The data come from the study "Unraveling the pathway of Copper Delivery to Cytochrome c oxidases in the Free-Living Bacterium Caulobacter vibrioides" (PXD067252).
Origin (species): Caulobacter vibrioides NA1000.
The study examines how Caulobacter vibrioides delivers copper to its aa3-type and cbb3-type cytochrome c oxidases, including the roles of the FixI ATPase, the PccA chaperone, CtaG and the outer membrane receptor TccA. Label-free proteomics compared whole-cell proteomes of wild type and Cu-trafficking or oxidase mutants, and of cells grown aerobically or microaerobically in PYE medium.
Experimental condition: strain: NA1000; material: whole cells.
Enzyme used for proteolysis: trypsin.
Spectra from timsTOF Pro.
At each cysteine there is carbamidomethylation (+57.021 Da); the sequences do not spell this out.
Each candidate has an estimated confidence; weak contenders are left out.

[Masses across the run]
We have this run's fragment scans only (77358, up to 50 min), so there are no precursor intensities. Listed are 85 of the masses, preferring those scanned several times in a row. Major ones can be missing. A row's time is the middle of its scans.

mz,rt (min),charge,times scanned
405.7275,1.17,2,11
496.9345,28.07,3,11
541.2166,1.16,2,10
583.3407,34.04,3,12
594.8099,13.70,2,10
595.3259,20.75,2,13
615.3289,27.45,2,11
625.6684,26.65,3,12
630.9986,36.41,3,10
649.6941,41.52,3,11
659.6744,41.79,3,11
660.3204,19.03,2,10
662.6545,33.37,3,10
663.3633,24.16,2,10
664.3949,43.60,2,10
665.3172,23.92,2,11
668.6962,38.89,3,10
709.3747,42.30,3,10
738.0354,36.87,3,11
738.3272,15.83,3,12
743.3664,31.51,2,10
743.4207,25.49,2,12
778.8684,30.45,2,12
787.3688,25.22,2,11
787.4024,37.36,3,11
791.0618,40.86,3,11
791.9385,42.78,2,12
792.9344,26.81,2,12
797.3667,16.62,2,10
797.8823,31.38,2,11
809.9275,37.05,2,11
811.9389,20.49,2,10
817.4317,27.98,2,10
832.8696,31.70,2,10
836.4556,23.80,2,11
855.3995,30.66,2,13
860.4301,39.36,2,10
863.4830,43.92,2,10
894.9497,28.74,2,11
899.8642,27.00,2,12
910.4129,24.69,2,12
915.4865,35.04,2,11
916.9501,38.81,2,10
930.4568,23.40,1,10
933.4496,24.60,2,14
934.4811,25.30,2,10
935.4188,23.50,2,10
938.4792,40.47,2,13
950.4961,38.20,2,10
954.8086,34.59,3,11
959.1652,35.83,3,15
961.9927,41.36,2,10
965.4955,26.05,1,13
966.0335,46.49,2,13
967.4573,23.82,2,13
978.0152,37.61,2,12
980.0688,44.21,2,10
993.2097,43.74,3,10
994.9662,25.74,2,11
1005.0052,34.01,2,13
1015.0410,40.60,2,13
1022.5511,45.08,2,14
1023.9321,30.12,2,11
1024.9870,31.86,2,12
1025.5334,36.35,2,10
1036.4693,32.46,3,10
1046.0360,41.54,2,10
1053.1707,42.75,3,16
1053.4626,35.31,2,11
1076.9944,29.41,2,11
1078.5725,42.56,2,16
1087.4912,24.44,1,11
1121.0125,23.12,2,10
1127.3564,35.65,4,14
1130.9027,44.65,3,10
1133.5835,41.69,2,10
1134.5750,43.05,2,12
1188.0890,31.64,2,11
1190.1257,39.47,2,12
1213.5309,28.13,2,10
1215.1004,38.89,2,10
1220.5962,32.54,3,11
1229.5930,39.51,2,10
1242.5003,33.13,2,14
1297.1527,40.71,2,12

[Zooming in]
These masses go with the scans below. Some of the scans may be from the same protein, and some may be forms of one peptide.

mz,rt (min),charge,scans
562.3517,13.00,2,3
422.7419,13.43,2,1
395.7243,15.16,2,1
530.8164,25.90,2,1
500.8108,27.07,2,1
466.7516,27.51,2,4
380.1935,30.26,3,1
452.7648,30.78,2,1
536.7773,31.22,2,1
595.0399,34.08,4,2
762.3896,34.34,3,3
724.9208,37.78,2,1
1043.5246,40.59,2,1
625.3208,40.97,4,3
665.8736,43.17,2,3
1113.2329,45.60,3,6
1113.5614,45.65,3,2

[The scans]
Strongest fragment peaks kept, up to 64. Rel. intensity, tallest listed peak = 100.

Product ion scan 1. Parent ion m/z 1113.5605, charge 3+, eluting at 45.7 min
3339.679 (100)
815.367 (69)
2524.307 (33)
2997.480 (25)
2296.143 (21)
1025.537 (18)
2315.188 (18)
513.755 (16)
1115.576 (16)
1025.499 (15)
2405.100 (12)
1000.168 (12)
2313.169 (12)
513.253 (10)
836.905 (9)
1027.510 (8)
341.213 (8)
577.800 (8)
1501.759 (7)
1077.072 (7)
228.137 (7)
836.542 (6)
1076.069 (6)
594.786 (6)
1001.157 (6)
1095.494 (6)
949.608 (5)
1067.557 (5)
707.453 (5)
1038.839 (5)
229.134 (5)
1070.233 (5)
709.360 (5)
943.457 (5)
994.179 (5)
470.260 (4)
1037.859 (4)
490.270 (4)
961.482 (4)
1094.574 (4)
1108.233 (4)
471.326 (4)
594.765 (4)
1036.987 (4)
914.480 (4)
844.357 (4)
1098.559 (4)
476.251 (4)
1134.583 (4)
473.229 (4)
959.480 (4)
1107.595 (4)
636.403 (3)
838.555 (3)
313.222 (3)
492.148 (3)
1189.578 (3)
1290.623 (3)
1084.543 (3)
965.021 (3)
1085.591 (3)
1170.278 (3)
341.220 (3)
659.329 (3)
Fragment annotation: {"y8": 815.367, "y10": 1025.499, "y10^2": 513.253, "y11^2": 594.786, "b9": 949.608, "b19^2": 1025.537, "b20^2": 1076.069, "b23": 2524.307, "b20-NH3^2": 1067.557, "b21-H2O": 2296.143}
Candidates, best first:
#1 KLN[Deamidated]IPVVAILDTNCDPDGITYPIPGNDDAAR: 0.50

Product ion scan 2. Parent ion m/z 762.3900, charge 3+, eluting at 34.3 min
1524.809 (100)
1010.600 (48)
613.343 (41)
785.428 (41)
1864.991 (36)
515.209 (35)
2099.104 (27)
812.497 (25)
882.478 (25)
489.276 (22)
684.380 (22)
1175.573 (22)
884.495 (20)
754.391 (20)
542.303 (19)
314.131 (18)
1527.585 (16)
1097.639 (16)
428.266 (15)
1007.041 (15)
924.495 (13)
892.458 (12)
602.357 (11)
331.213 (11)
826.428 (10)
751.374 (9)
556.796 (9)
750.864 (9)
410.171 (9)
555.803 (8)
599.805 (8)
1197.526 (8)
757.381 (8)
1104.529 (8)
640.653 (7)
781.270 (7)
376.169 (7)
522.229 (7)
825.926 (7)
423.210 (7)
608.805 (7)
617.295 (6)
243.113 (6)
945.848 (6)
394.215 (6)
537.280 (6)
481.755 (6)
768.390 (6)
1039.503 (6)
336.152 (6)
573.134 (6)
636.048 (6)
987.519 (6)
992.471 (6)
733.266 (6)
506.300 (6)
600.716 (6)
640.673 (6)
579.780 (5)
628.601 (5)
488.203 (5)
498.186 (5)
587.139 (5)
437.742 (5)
Fragment annotation: {"y3": 331.213, "y4": 428.266, "y5": 542.303, "y6": 613.343, "y7": 684.380, "y8": 785.428, "y9": 884.495, "y11^2": 555.803, "y16^2": 825.926, "y17^2": 882.478, "y18": 1864.991, "y20": 2099.104, "b5": 522.229, "b8": 892.458, "b10": 1104.529, "b11": 1175.573, "b14^2": 750.864, "y8-NH3": 768.390, "y18-NH3^2": 924.495, "b6-H2O": 617.295, "b11-NH3^2": 579.780, "y16^2 iso1": 826.428}
Candidates, best first:
#1 ADSFTLTRPDAPEVTAANPGVR: 0.99
Probable second peptide in the scan: DPTNSPTPLIQVSR/2 at m/z 762.90, with y4 489.276, b5 515.209, y7 812.497, y9 1010.600, y10 1097.639

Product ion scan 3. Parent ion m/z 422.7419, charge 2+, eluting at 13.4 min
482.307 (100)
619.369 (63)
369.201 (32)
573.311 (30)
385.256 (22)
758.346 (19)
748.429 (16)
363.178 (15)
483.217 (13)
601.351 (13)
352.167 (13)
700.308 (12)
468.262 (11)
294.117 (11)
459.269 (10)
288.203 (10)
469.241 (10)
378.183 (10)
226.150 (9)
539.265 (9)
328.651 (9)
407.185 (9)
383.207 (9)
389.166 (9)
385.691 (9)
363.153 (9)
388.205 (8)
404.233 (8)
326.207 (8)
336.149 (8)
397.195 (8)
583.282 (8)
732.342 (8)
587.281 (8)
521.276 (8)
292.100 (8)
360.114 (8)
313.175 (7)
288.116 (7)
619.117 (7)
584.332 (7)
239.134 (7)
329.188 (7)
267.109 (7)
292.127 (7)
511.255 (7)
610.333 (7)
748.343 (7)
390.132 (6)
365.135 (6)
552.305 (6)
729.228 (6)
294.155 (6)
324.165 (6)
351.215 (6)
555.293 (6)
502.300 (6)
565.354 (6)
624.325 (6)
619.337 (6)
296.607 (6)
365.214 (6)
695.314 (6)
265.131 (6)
Fragment annotation: {"y2": 288.203, "y3": 385.256, "y4": 482.307, "y5": 619.369, "b3": 363.178}
Candidates, best first:
#1 PQHPPLR: 0.99

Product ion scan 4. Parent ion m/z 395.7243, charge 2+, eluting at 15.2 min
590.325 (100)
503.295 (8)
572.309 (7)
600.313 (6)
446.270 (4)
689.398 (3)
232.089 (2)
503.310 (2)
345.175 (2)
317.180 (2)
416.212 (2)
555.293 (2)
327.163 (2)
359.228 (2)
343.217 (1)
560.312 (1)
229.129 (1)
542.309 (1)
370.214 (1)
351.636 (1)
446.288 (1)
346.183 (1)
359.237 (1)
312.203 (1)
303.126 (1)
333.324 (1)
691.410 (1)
Fragment annotation: {"y3": 359.237, "y4": 446.270, "y5": 503.295, "y6": 590.325, "y7": 689.398, "b4": 345.175, "y2-NH3": 229.129, "y6-H2O": 572.309, "b4-H2O": 327.163, "a4": 317.180}
Candidates, best first:
#1 TVSGSIAR: 0.99

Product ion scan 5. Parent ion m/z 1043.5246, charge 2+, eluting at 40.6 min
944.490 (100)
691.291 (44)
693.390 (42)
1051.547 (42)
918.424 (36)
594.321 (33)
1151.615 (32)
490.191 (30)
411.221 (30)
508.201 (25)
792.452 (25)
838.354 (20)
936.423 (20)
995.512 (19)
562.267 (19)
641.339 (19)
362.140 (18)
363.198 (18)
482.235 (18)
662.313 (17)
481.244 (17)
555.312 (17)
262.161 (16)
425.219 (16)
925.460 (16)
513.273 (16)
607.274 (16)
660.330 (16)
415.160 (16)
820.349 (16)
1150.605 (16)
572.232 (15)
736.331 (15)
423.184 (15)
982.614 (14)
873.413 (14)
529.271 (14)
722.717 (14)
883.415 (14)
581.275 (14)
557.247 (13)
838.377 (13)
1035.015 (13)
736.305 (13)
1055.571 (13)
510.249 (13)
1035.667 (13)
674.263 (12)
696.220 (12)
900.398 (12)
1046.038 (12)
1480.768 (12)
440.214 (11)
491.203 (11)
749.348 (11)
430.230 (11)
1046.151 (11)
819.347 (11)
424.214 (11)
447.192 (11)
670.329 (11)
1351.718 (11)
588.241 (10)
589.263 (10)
Fragment annotation: {"y4": 424.214, "y5": 481.244, "y6": 594.321, "y7": 693.390, "y8": 792.452, "y11": 1051.547, "y12": 1150.605, "b5": 508.201, "b6": 607.274, "b7": 736.305, "b9": 936.423, "b5-H2O": 490.191, "b6-H2O": 589.263, "b8-H2O": 819.347, "b9-H2O": 918.424, "precursor-NH3^2": 1035.015}
Candidates, best first:
#1 GADYTVETVVGSDVVLGYGGK: 0.99

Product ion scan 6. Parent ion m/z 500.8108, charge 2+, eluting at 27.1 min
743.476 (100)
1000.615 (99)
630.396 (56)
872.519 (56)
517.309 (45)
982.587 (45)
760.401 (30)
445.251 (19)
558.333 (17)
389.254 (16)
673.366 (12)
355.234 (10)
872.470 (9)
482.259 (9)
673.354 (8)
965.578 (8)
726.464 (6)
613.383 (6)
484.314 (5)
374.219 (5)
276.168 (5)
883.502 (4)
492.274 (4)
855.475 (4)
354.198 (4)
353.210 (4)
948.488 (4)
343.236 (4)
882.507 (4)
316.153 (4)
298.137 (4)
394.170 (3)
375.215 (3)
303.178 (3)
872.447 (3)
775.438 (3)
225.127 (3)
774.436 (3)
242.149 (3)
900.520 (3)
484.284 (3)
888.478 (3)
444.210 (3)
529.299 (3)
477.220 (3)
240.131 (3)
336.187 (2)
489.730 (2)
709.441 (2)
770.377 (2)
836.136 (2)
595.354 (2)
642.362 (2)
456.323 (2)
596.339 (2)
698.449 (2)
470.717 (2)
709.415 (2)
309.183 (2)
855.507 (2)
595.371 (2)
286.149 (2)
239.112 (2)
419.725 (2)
Fragment annotation: {"y2": 276.168, "y3": 389.254, "y4": 517.309, "y5": 630.396, "y6": 743.476, "y7": 872.519, "b4": 484.314, "y6-NH3": 726.464, "y7-NH3": 855.507, "b2-H2O": 240.131, "b3-NH3": 354.198, "b5-NH3": 595.354, "a3": 343.236, "precursor": 1000.615, "LQ internal": 242.149, "LLQ internal": 355.234}
Candidates, best first:
#1 KELLQLTR: 0.99

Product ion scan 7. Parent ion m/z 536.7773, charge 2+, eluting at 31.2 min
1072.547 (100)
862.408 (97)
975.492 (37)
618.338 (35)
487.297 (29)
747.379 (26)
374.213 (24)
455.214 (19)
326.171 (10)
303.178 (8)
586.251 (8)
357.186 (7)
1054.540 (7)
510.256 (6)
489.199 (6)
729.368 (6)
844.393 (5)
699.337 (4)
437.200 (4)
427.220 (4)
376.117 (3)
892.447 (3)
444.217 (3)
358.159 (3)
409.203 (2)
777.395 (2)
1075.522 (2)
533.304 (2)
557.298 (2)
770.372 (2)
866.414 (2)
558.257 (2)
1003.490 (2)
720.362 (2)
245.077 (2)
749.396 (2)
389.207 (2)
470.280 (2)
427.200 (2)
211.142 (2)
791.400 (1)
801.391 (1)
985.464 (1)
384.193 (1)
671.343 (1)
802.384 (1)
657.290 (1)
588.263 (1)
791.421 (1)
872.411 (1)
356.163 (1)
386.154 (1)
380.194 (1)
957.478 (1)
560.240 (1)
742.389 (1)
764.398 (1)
Fragment annotation: {"y3": 303.178, "y4": 374.213, "y5": 487.297, "y6": 618.338, "y7": 747.379, "y8": 862.408, "y9": 975.492, "b2": 211.142, "b3": 326.171, "b4": 455.214, "b5": 586.251, "b6": 699.337, "b7": 770.372, "y4-NH3": 357.186, "y7-H2O": 729.368, "y8-H2O": 844.393, "y9-H2O": 957.478, "b4-H2O": 437.200, "a4": 427.220, "a5": 558.257, "a6": 671.343, "precursor": 1072.547, "DE internal": 245.077, "LDE internal": 358.159, "DEM internal": 376.117, "LDEM internal": 489.199}
Candidates, best first:
#1 PLDEMIAGAR: 0.90

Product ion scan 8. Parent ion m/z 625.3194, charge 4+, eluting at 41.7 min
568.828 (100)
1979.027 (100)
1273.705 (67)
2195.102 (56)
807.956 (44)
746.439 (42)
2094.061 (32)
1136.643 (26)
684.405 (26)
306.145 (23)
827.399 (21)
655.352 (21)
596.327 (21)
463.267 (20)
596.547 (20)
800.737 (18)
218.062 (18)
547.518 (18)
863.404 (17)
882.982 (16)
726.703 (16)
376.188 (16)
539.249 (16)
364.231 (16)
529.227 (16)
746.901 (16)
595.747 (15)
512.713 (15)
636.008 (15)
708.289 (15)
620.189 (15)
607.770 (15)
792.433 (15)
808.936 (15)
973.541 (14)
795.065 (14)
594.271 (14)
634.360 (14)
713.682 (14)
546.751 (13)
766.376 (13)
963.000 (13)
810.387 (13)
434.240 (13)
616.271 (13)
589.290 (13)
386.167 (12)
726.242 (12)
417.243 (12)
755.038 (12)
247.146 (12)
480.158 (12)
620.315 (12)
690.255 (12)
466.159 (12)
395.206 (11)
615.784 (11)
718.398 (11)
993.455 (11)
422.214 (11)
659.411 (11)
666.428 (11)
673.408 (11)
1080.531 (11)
Fragment annotation: {"y6": 659.411, "y7": 746.439, "y11": 1136.643, "y11^2": 568.828, "y12": 1273.705, "y15^2": 807.956, "y18": 1979.027, "y19": 2094.061, "y20": 2195.102, "GFT internal": 306.145, "FDL internal": 376.188, "N[Deamidated]GCF internal": 480.158}
Candidates, best first:
#1 VGFTN[Deamidated]GCFDLLHPGHVSLLSQAK: 0.75

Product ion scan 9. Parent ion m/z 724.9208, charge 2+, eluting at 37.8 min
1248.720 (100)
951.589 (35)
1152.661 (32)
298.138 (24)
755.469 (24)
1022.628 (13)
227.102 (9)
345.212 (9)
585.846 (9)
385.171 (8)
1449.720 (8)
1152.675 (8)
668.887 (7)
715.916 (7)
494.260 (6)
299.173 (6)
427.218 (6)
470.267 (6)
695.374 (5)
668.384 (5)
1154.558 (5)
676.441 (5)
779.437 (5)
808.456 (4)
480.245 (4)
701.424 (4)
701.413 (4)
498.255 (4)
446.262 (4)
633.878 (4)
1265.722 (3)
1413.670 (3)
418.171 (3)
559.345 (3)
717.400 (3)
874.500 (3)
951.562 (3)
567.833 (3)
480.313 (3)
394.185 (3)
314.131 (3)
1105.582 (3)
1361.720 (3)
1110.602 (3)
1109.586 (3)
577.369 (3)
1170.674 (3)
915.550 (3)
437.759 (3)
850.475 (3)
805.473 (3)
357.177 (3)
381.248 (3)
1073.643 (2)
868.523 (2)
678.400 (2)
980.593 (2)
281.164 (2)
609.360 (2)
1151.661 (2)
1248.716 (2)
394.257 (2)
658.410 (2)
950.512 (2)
Fragment annotation: {"y4": 446.262, "y5": 559.345, "y6": 658.410, "y7": 755.469, "y9": 951.589, "y10": 1022.628, "y11": 1151.661, "y12": 1248.720, "y13^2": 668.384, "b4": 427.218, "b5": 498.255, "y11-NH3^2": 567.833, "b5-H2O": 480.245, "precursor-H2O^2": 715.916, "PE internal": 227.102, "PEA internal": 298.138, "PVIA internal": 381.248, "SPEA internal": 385.171, "PEAPV internal": 494.260, "PVPVIA internal": 577.369, "PVIAVE internal": 609.360, "y13^2 iso1": 668.887}
Candidates, best first:
#1 ISPEAPVPVIAVEK: 0.99

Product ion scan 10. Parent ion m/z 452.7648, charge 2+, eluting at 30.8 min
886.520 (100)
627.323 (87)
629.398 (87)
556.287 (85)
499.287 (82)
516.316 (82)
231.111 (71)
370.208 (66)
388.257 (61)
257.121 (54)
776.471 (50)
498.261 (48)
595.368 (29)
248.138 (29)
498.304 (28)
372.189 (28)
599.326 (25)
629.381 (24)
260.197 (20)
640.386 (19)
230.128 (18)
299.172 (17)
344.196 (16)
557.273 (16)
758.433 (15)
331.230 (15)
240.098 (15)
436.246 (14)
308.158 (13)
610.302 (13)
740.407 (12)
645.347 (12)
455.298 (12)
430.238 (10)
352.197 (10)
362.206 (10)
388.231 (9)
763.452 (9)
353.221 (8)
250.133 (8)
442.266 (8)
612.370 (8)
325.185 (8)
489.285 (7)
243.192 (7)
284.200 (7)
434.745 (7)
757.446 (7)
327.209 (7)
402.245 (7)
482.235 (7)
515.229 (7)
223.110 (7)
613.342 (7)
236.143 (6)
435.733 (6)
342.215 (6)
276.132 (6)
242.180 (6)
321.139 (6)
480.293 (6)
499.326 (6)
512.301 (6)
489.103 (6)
Fragment annotation: {"y2": 260.197, "y3": 331.230, "y4": 388.257, "y5": 516.316, "y6": 629.398, "y7": 776.471, "b2": 276.132, "b6": 645.347, "b7": 758.433, "y5-NH3": 499.287, "y6-NH3": 612.370, "b3-NH3": 372.189, "b5-H2O": 556.287, "b5-NH3": 557.273, "b6-H2O": 627.323, "b7-H2O": 740.407, "a2": 248.138, "LQG internal": 299.172, "LQGA internal": 370.208}
Candidates, best first:
#1 QFLQGALK: 0.99

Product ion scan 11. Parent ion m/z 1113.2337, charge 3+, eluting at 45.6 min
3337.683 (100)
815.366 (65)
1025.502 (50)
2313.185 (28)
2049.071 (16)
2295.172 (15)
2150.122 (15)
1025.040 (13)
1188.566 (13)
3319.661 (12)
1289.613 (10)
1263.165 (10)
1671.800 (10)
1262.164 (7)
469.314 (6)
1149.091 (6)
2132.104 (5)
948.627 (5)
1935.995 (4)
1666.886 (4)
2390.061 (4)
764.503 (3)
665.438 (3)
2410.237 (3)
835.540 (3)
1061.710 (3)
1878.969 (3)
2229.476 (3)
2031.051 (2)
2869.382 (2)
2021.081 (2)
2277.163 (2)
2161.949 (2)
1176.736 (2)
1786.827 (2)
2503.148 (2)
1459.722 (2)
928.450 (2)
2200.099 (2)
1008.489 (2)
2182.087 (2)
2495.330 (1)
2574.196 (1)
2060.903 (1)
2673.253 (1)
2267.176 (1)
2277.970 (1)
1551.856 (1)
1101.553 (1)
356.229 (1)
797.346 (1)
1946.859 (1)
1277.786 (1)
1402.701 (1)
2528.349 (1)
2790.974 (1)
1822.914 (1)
Fragment annotation: {"y8": 815.366, "y9": 928.450, "y10": 1025.502, "y11": 1188.566, "y12": 1289.613, "y13": 1402.701, "y14": 1459.722, "y16": 1671.800, "y17": 1786.827, "y18": 1946.859, "y19": 2060.903, "y20": 2161.949, "y22": 2390.061, "y23": 2503.148, "y24": 2574.196, "y25": 2673.253, "y27": 2869.382, "b3": 356.229, "b4": 469.314, "b6": 665.438, "b7": 764.503, "b8": 835.540, "b9": 948.627, "b10": 1061.710, "b11": 1176.736, "b12": 1277.786, "b14": 1551.856, "b15": 1666.886, "b17": 1878.969, "b18": 1935.995, "b19": 2049.071, "b19^2": 1025.040, "b20": 2150.122, "b21": 2313.185, "b22": 2410.237, "b23^2": 1262.164, "b19-H2O": 2031.051, "b20-H2O": 2132.104, "b21-H2O": 2295.172, "a19": 2021.081, "precursor": 3337.683}
Candidates, best first:
#1 KLNIPVVAILDTNCDPDGITYPIPGNDDAAR: 0.99

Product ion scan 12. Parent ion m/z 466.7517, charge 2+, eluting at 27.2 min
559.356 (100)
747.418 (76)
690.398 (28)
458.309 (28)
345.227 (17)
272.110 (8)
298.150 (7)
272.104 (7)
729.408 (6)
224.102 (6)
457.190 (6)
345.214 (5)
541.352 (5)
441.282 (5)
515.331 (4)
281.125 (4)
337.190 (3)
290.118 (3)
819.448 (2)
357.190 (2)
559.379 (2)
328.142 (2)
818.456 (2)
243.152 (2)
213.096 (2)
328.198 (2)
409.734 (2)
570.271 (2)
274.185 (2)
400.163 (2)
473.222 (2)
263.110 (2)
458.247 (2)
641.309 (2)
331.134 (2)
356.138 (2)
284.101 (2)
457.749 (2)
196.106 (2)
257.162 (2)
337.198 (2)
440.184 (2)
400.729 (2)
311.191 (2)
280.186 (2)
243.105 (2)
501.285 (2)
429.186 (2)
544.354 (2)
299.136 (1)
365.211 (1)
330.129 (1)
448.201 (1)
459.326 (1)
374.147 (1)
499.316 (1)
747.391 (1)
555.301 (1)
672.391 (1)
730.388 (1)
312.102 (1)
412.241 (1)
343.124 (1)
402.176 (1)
Fragment annotation: {"y2": 274.185, "y3": 345.227, "y4": 458.309, "y5": 559.356, "y5^2": 280.186, "y6": 690.398, "y7": 747.418, "y8": 818.456, "y8^2": 409.734, "b4": 243.105, "b5": 374.147, "y2-NH3": 257.162, "y3-NH3": 328.198, "y4-NH3": 441.282, "y5-H2O": 541.352, "y6-H2O": 672.391, "y6-NH3^2": 337.190, "y7-H2O": 729.408, "y7-NH3": 730.388, "y7-H2O^2": 365.211, "y8-H2O^2": 400.729, "b5-H2O": 356.138, "b6-H2O": 457.190, "b7-H2O": 570.271, "b8-H2O": 641.309, "precursor-H2O^2": 457.749, "precursor-NH3^2": 458.247, "GMT-H2O internal": 272.104, "GMT internal": 290.118}
Candidates, best first:
#1 GGAGMTLAVR: 0.99

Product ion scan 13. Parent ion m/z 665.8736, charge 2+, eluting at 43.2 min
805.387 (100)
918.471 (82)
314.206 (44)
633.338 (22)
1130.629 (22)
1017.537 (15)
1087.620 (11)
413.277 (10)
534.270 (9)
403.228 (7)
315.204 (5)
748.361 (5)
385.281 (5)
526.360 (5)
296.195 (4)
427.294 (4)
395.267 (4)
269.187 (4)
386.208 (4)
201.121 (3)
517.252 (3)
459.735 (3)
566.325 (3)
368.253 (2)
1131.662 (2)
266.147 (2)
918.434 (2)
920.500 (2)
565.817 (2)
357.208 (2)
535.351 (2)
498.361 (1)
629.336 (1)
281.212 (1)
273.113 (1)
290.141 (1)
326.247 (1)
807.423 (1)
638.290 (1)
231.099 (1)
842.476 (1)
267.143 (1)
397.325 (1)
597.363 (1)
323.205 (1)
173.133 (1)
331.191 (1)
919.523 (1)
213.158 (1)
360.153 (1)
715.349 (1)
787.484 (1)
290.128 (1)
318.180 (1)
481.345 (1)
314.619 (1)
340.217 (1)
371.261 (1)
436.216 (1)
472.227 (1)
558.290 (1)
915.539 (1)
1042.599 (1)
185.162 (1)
Fragment annotation: {"y2": 290.141, "y3": 403.228, "y4": 534.270, "y5": 633.338, "y6": 748.361, "y7": 805.387, "y8": 918.471, "y8^2": 459.735, "y9": 1017.537, "y10": 1130.629, "y10^2": 565.817, "b2": 201.121, "b3": 314.206, "b4": 413.277, "b5": 526.360, "y3-NH3": 386.208, "b3-H2O": 296.195, "b4-H2O": 395.267, "a4": 385.281, "a5": 498.361, "VL internal": 213.158}
Candidates, best first:
#1 TVLVLGDVMLDR: 0.99

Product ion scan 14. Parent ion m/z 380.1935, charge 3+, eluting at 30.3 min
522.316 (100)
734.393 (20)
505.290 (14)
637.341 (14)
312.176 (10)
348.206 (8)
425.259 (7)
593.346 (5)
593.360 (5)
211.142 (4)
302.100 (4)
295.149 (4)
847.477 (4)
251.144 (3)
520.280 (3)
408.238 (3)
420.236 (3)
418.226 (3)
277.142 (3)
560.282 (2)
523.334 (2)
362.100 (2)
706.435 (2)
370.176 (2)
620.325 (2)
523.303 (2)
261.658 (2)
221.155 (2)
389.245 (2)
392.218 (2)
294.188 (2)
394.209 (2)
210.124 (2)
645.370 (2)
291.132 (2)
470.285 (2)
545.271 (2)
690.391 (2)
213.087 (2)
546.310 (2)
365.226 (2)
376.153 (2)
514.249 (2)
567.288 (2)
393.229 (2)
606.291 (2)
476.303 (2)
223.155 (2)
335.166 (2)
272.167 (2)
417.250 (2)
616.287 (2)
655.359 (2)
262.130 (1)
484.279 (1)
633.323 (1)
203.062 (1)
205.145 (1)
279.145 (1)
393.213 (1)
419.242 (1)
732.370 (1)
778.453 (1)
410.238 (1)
Fragment annotation: {"y2": 272.167, "y4": 522.316, "y4^2": 261.658, "y5": 593.346, "y6": 706.435, "y7^2": 389.245, "b3": 362.100, "y4-NH3": 505.290, "LP internal": 211.142, "DDA internal": 302.100, "AHLP internal": 419.242}
Candidates, best first:
#1 MDDALAHLPR: 0.95

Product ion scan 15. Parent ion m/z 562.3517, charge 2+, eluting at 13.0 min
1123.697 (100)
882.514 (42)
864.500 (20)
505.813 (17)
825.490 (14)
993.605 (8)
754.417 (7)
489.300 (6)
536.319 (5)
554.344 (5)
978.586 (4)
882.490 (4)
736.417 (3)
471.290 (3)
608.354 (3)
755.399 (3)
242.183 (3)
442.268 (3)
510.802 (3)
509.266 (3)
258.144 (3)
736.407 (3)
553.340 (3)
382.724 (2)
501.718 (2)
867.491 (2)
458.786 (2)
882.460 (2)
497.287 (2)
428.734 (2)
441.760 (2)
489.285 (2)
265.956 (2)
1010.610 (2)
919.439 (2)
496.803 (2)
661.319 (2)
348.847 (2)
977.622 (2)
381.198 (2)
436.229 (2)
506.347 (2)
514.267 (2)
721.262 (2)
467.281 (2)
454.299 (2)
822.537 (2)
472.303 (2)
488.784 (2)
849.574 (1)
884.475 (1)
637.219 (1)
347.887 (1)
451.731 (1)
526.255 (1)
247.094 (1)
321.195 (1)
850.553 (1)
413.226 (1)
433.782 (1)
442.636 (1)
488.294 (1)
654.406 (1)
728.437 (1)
Fragment annotation: {"y4": 471.290, "y6": 728.437, "y7": 825.490, "y8": 882.514, "y8^2": 441.760, "y9": 1010.610, "y9^2": 505.813, "b2": 242.183, "b9^2": 489.300, "y2-NH3": 258.144, "y8-H2O": 864.500, "y9-H2O^2": 496.803, "y9-NH3^2": 497.287, "precursor-H2O^2": 553.340, "precursor": 1123.697}
Candidates, best first:
#1 LKGPTRPVQK: 0.99

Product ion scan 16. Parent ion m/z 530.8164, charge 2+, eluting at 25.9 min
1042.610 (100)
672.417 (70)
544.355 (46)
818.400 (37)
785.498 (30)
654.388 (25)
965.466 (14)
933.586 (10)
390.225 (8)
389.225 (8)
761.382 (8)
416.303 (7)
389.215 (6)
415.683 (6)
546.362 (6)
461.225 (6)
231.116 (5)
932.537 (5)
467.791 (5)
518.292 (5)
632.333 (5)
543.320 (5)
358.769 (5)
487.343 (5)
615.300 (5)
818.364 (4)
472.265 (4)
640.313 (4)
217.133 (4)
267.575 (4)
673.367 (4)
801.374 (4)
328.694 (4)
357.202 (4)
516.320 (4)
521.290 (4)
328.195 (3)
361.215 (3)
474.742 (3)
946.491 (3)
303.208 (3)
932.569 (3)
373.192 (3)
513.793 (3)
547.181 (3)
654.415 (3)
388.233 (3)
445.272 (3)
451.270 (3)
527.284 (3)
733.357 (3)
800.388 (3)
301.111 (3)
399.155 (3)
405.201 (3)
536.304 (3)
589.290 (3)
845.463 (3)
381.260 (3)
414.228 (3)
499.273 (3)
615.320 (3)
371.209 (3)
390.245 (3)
Relative to scan 10, the neutral mass is about 156.10 Da heavier. Moved by the same mass: that scan's y2 to 416.303 (y3 here), y3 to 487.343 (y4 here), y4 to 544.355 (y5 here), y5 to 672.417 (y6 here), y6 to 785.498 (y7 here).
Fragment annotation: {"y2": 303.208, "y3": 416.303, "y4": 487.343, "y5": 544.355, "y6": 672.417, "y7": 785.498, "y8": 932.569, "b3": 389.215, "y6-NH3^2": 328.195, "b3-H2O": 371.209, "b4-H2O": 499.273}
Candidates, best first:
#1 QFLQGALKR: 0.99

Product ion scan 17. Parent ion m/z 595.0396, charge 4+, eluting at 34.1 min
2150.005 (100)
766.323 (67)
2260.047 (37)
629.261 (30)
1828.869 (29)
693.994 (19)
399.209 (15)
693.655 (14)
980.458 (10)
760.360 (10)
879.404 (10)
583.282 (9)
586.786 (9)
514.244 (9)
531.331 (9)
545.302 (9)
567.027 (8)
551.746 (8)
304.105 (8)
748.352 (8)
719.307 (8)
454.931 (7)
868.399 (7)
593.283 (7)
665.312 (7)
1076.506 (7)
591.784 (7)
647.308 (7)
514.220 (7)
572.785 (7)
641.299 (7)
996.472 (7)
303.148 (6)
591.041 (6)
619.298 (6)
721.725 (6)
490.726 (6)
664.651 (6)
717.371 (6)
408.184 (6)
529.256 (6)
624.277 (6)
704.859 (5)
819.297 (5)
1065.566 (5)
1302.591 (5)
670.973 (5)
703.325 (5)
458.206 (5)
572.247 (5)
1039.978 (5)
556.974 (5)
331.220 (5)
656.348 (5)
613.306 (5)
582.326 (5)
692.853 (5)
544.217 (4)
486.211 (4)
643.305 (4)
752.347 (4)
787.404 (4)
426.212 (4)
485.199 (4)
Fragment annotation: {"y3": 399.209, "y4": 514.244, "y5": 629.261, "y6": 766.323, "y7": 879.404, "y8": 980.458, "y8^2": 490.726, "y15": 1828.869, "y16^2": 996.472, "y16^3": 664.651, "y17^2": 1039.978, "y17^3": 693.655, "y18": 2150.005, "y9-NH3": 1076.506, "y19-H2O": 2260.047, "b7-NH3^2": 426.212, "ASYY internal": 485.199, "y17^3 iso1": 693.994}
Candidates, best first:
#1 VQASYYRPGDFLTLHDDSHR: 0.99

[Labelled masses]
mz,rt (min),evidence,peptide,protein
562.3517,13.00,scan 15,LKGPTRPVQK,hldE
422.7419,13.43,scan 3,PQHPPLR,"Prolyl 4-hydroxylase, alpha subunit (A0A0H3CBT9)"
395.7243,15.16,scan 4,TVSGSIAR,rpsB
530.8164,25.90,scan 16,QFLQGALKR,"Prolyl 4-hydroxylase, alpha subunit (A0A0H3CBT9)"
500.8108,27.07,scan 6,KELLQLTR,rpsB
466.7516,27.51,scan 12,GGAGMTLAVR,hldE
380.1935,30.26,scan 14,MDDALAHLPR,hldE
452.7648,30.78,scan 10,QFLQGALK,"Prolyl 4-hydroxylase, alpha subunit (A0A0H3CBT9)"
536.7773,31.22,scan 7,PLDEMIAGAR,-
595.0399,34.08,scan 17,VQASYYRPGDFLTLHDDSHR,"Prolyl 4-hydroxylase, alpha subunit (A0A0H3CBT9)"
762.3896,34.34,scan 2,ADSFTLTRPDAPEVTAANPGVR,Conserved hypothetical membrane protein (A0A0H3CCC7)
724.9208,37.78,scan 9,ISPEAPVPVIAVEK,hldE
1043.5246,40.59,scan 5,GADYTVETVVGSDVVLGYGGK,hldE
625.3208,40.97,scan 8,VGFTN[Deamidated]GCFDLLHPGHVSLLSQAK (uncertain),"hldE, if the peptide is right"
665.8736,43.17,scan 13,TVLVLGDVMLDR,hldE
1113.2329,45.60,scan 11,KLNIPVVAILDTNCDPDGITYPIPGNDDAAR,rpsB
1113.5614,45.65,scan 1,KLN[Deamidated]IPVVAILDTNCDPDGITYPIPGNDDAAR (uncertain),"rpsB, if the peptide is right"

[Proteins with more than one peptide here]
- Scans 3, 10, 16 and 17: 4 peptides of Prolyl 4-hydroxylase, alpha subunit (CCNA_02912, A0A0H3CBT9). These scans cover residues 2-8, 80-88 and 144-163 of its 243 residues.
- Scans 4, 6 and 11: 3 peptides of Small ribosomal subunit protein uS2 (rpsB, B8GWS3). These scans cover residues 108-115, 133-140 and 179-209 of its 268 residues. Scan 1 may belong here too.
- Scans 5, 9, 12, 13, 14 and 15: 6 peptides of Bifunctional protein HldE (hldE, Q9A2C5). These scans cover residues 1-10, 16-27, 36-49, 241-250, 393-402 and 442-462 of its 483 residues. Scan 8 may belong here too.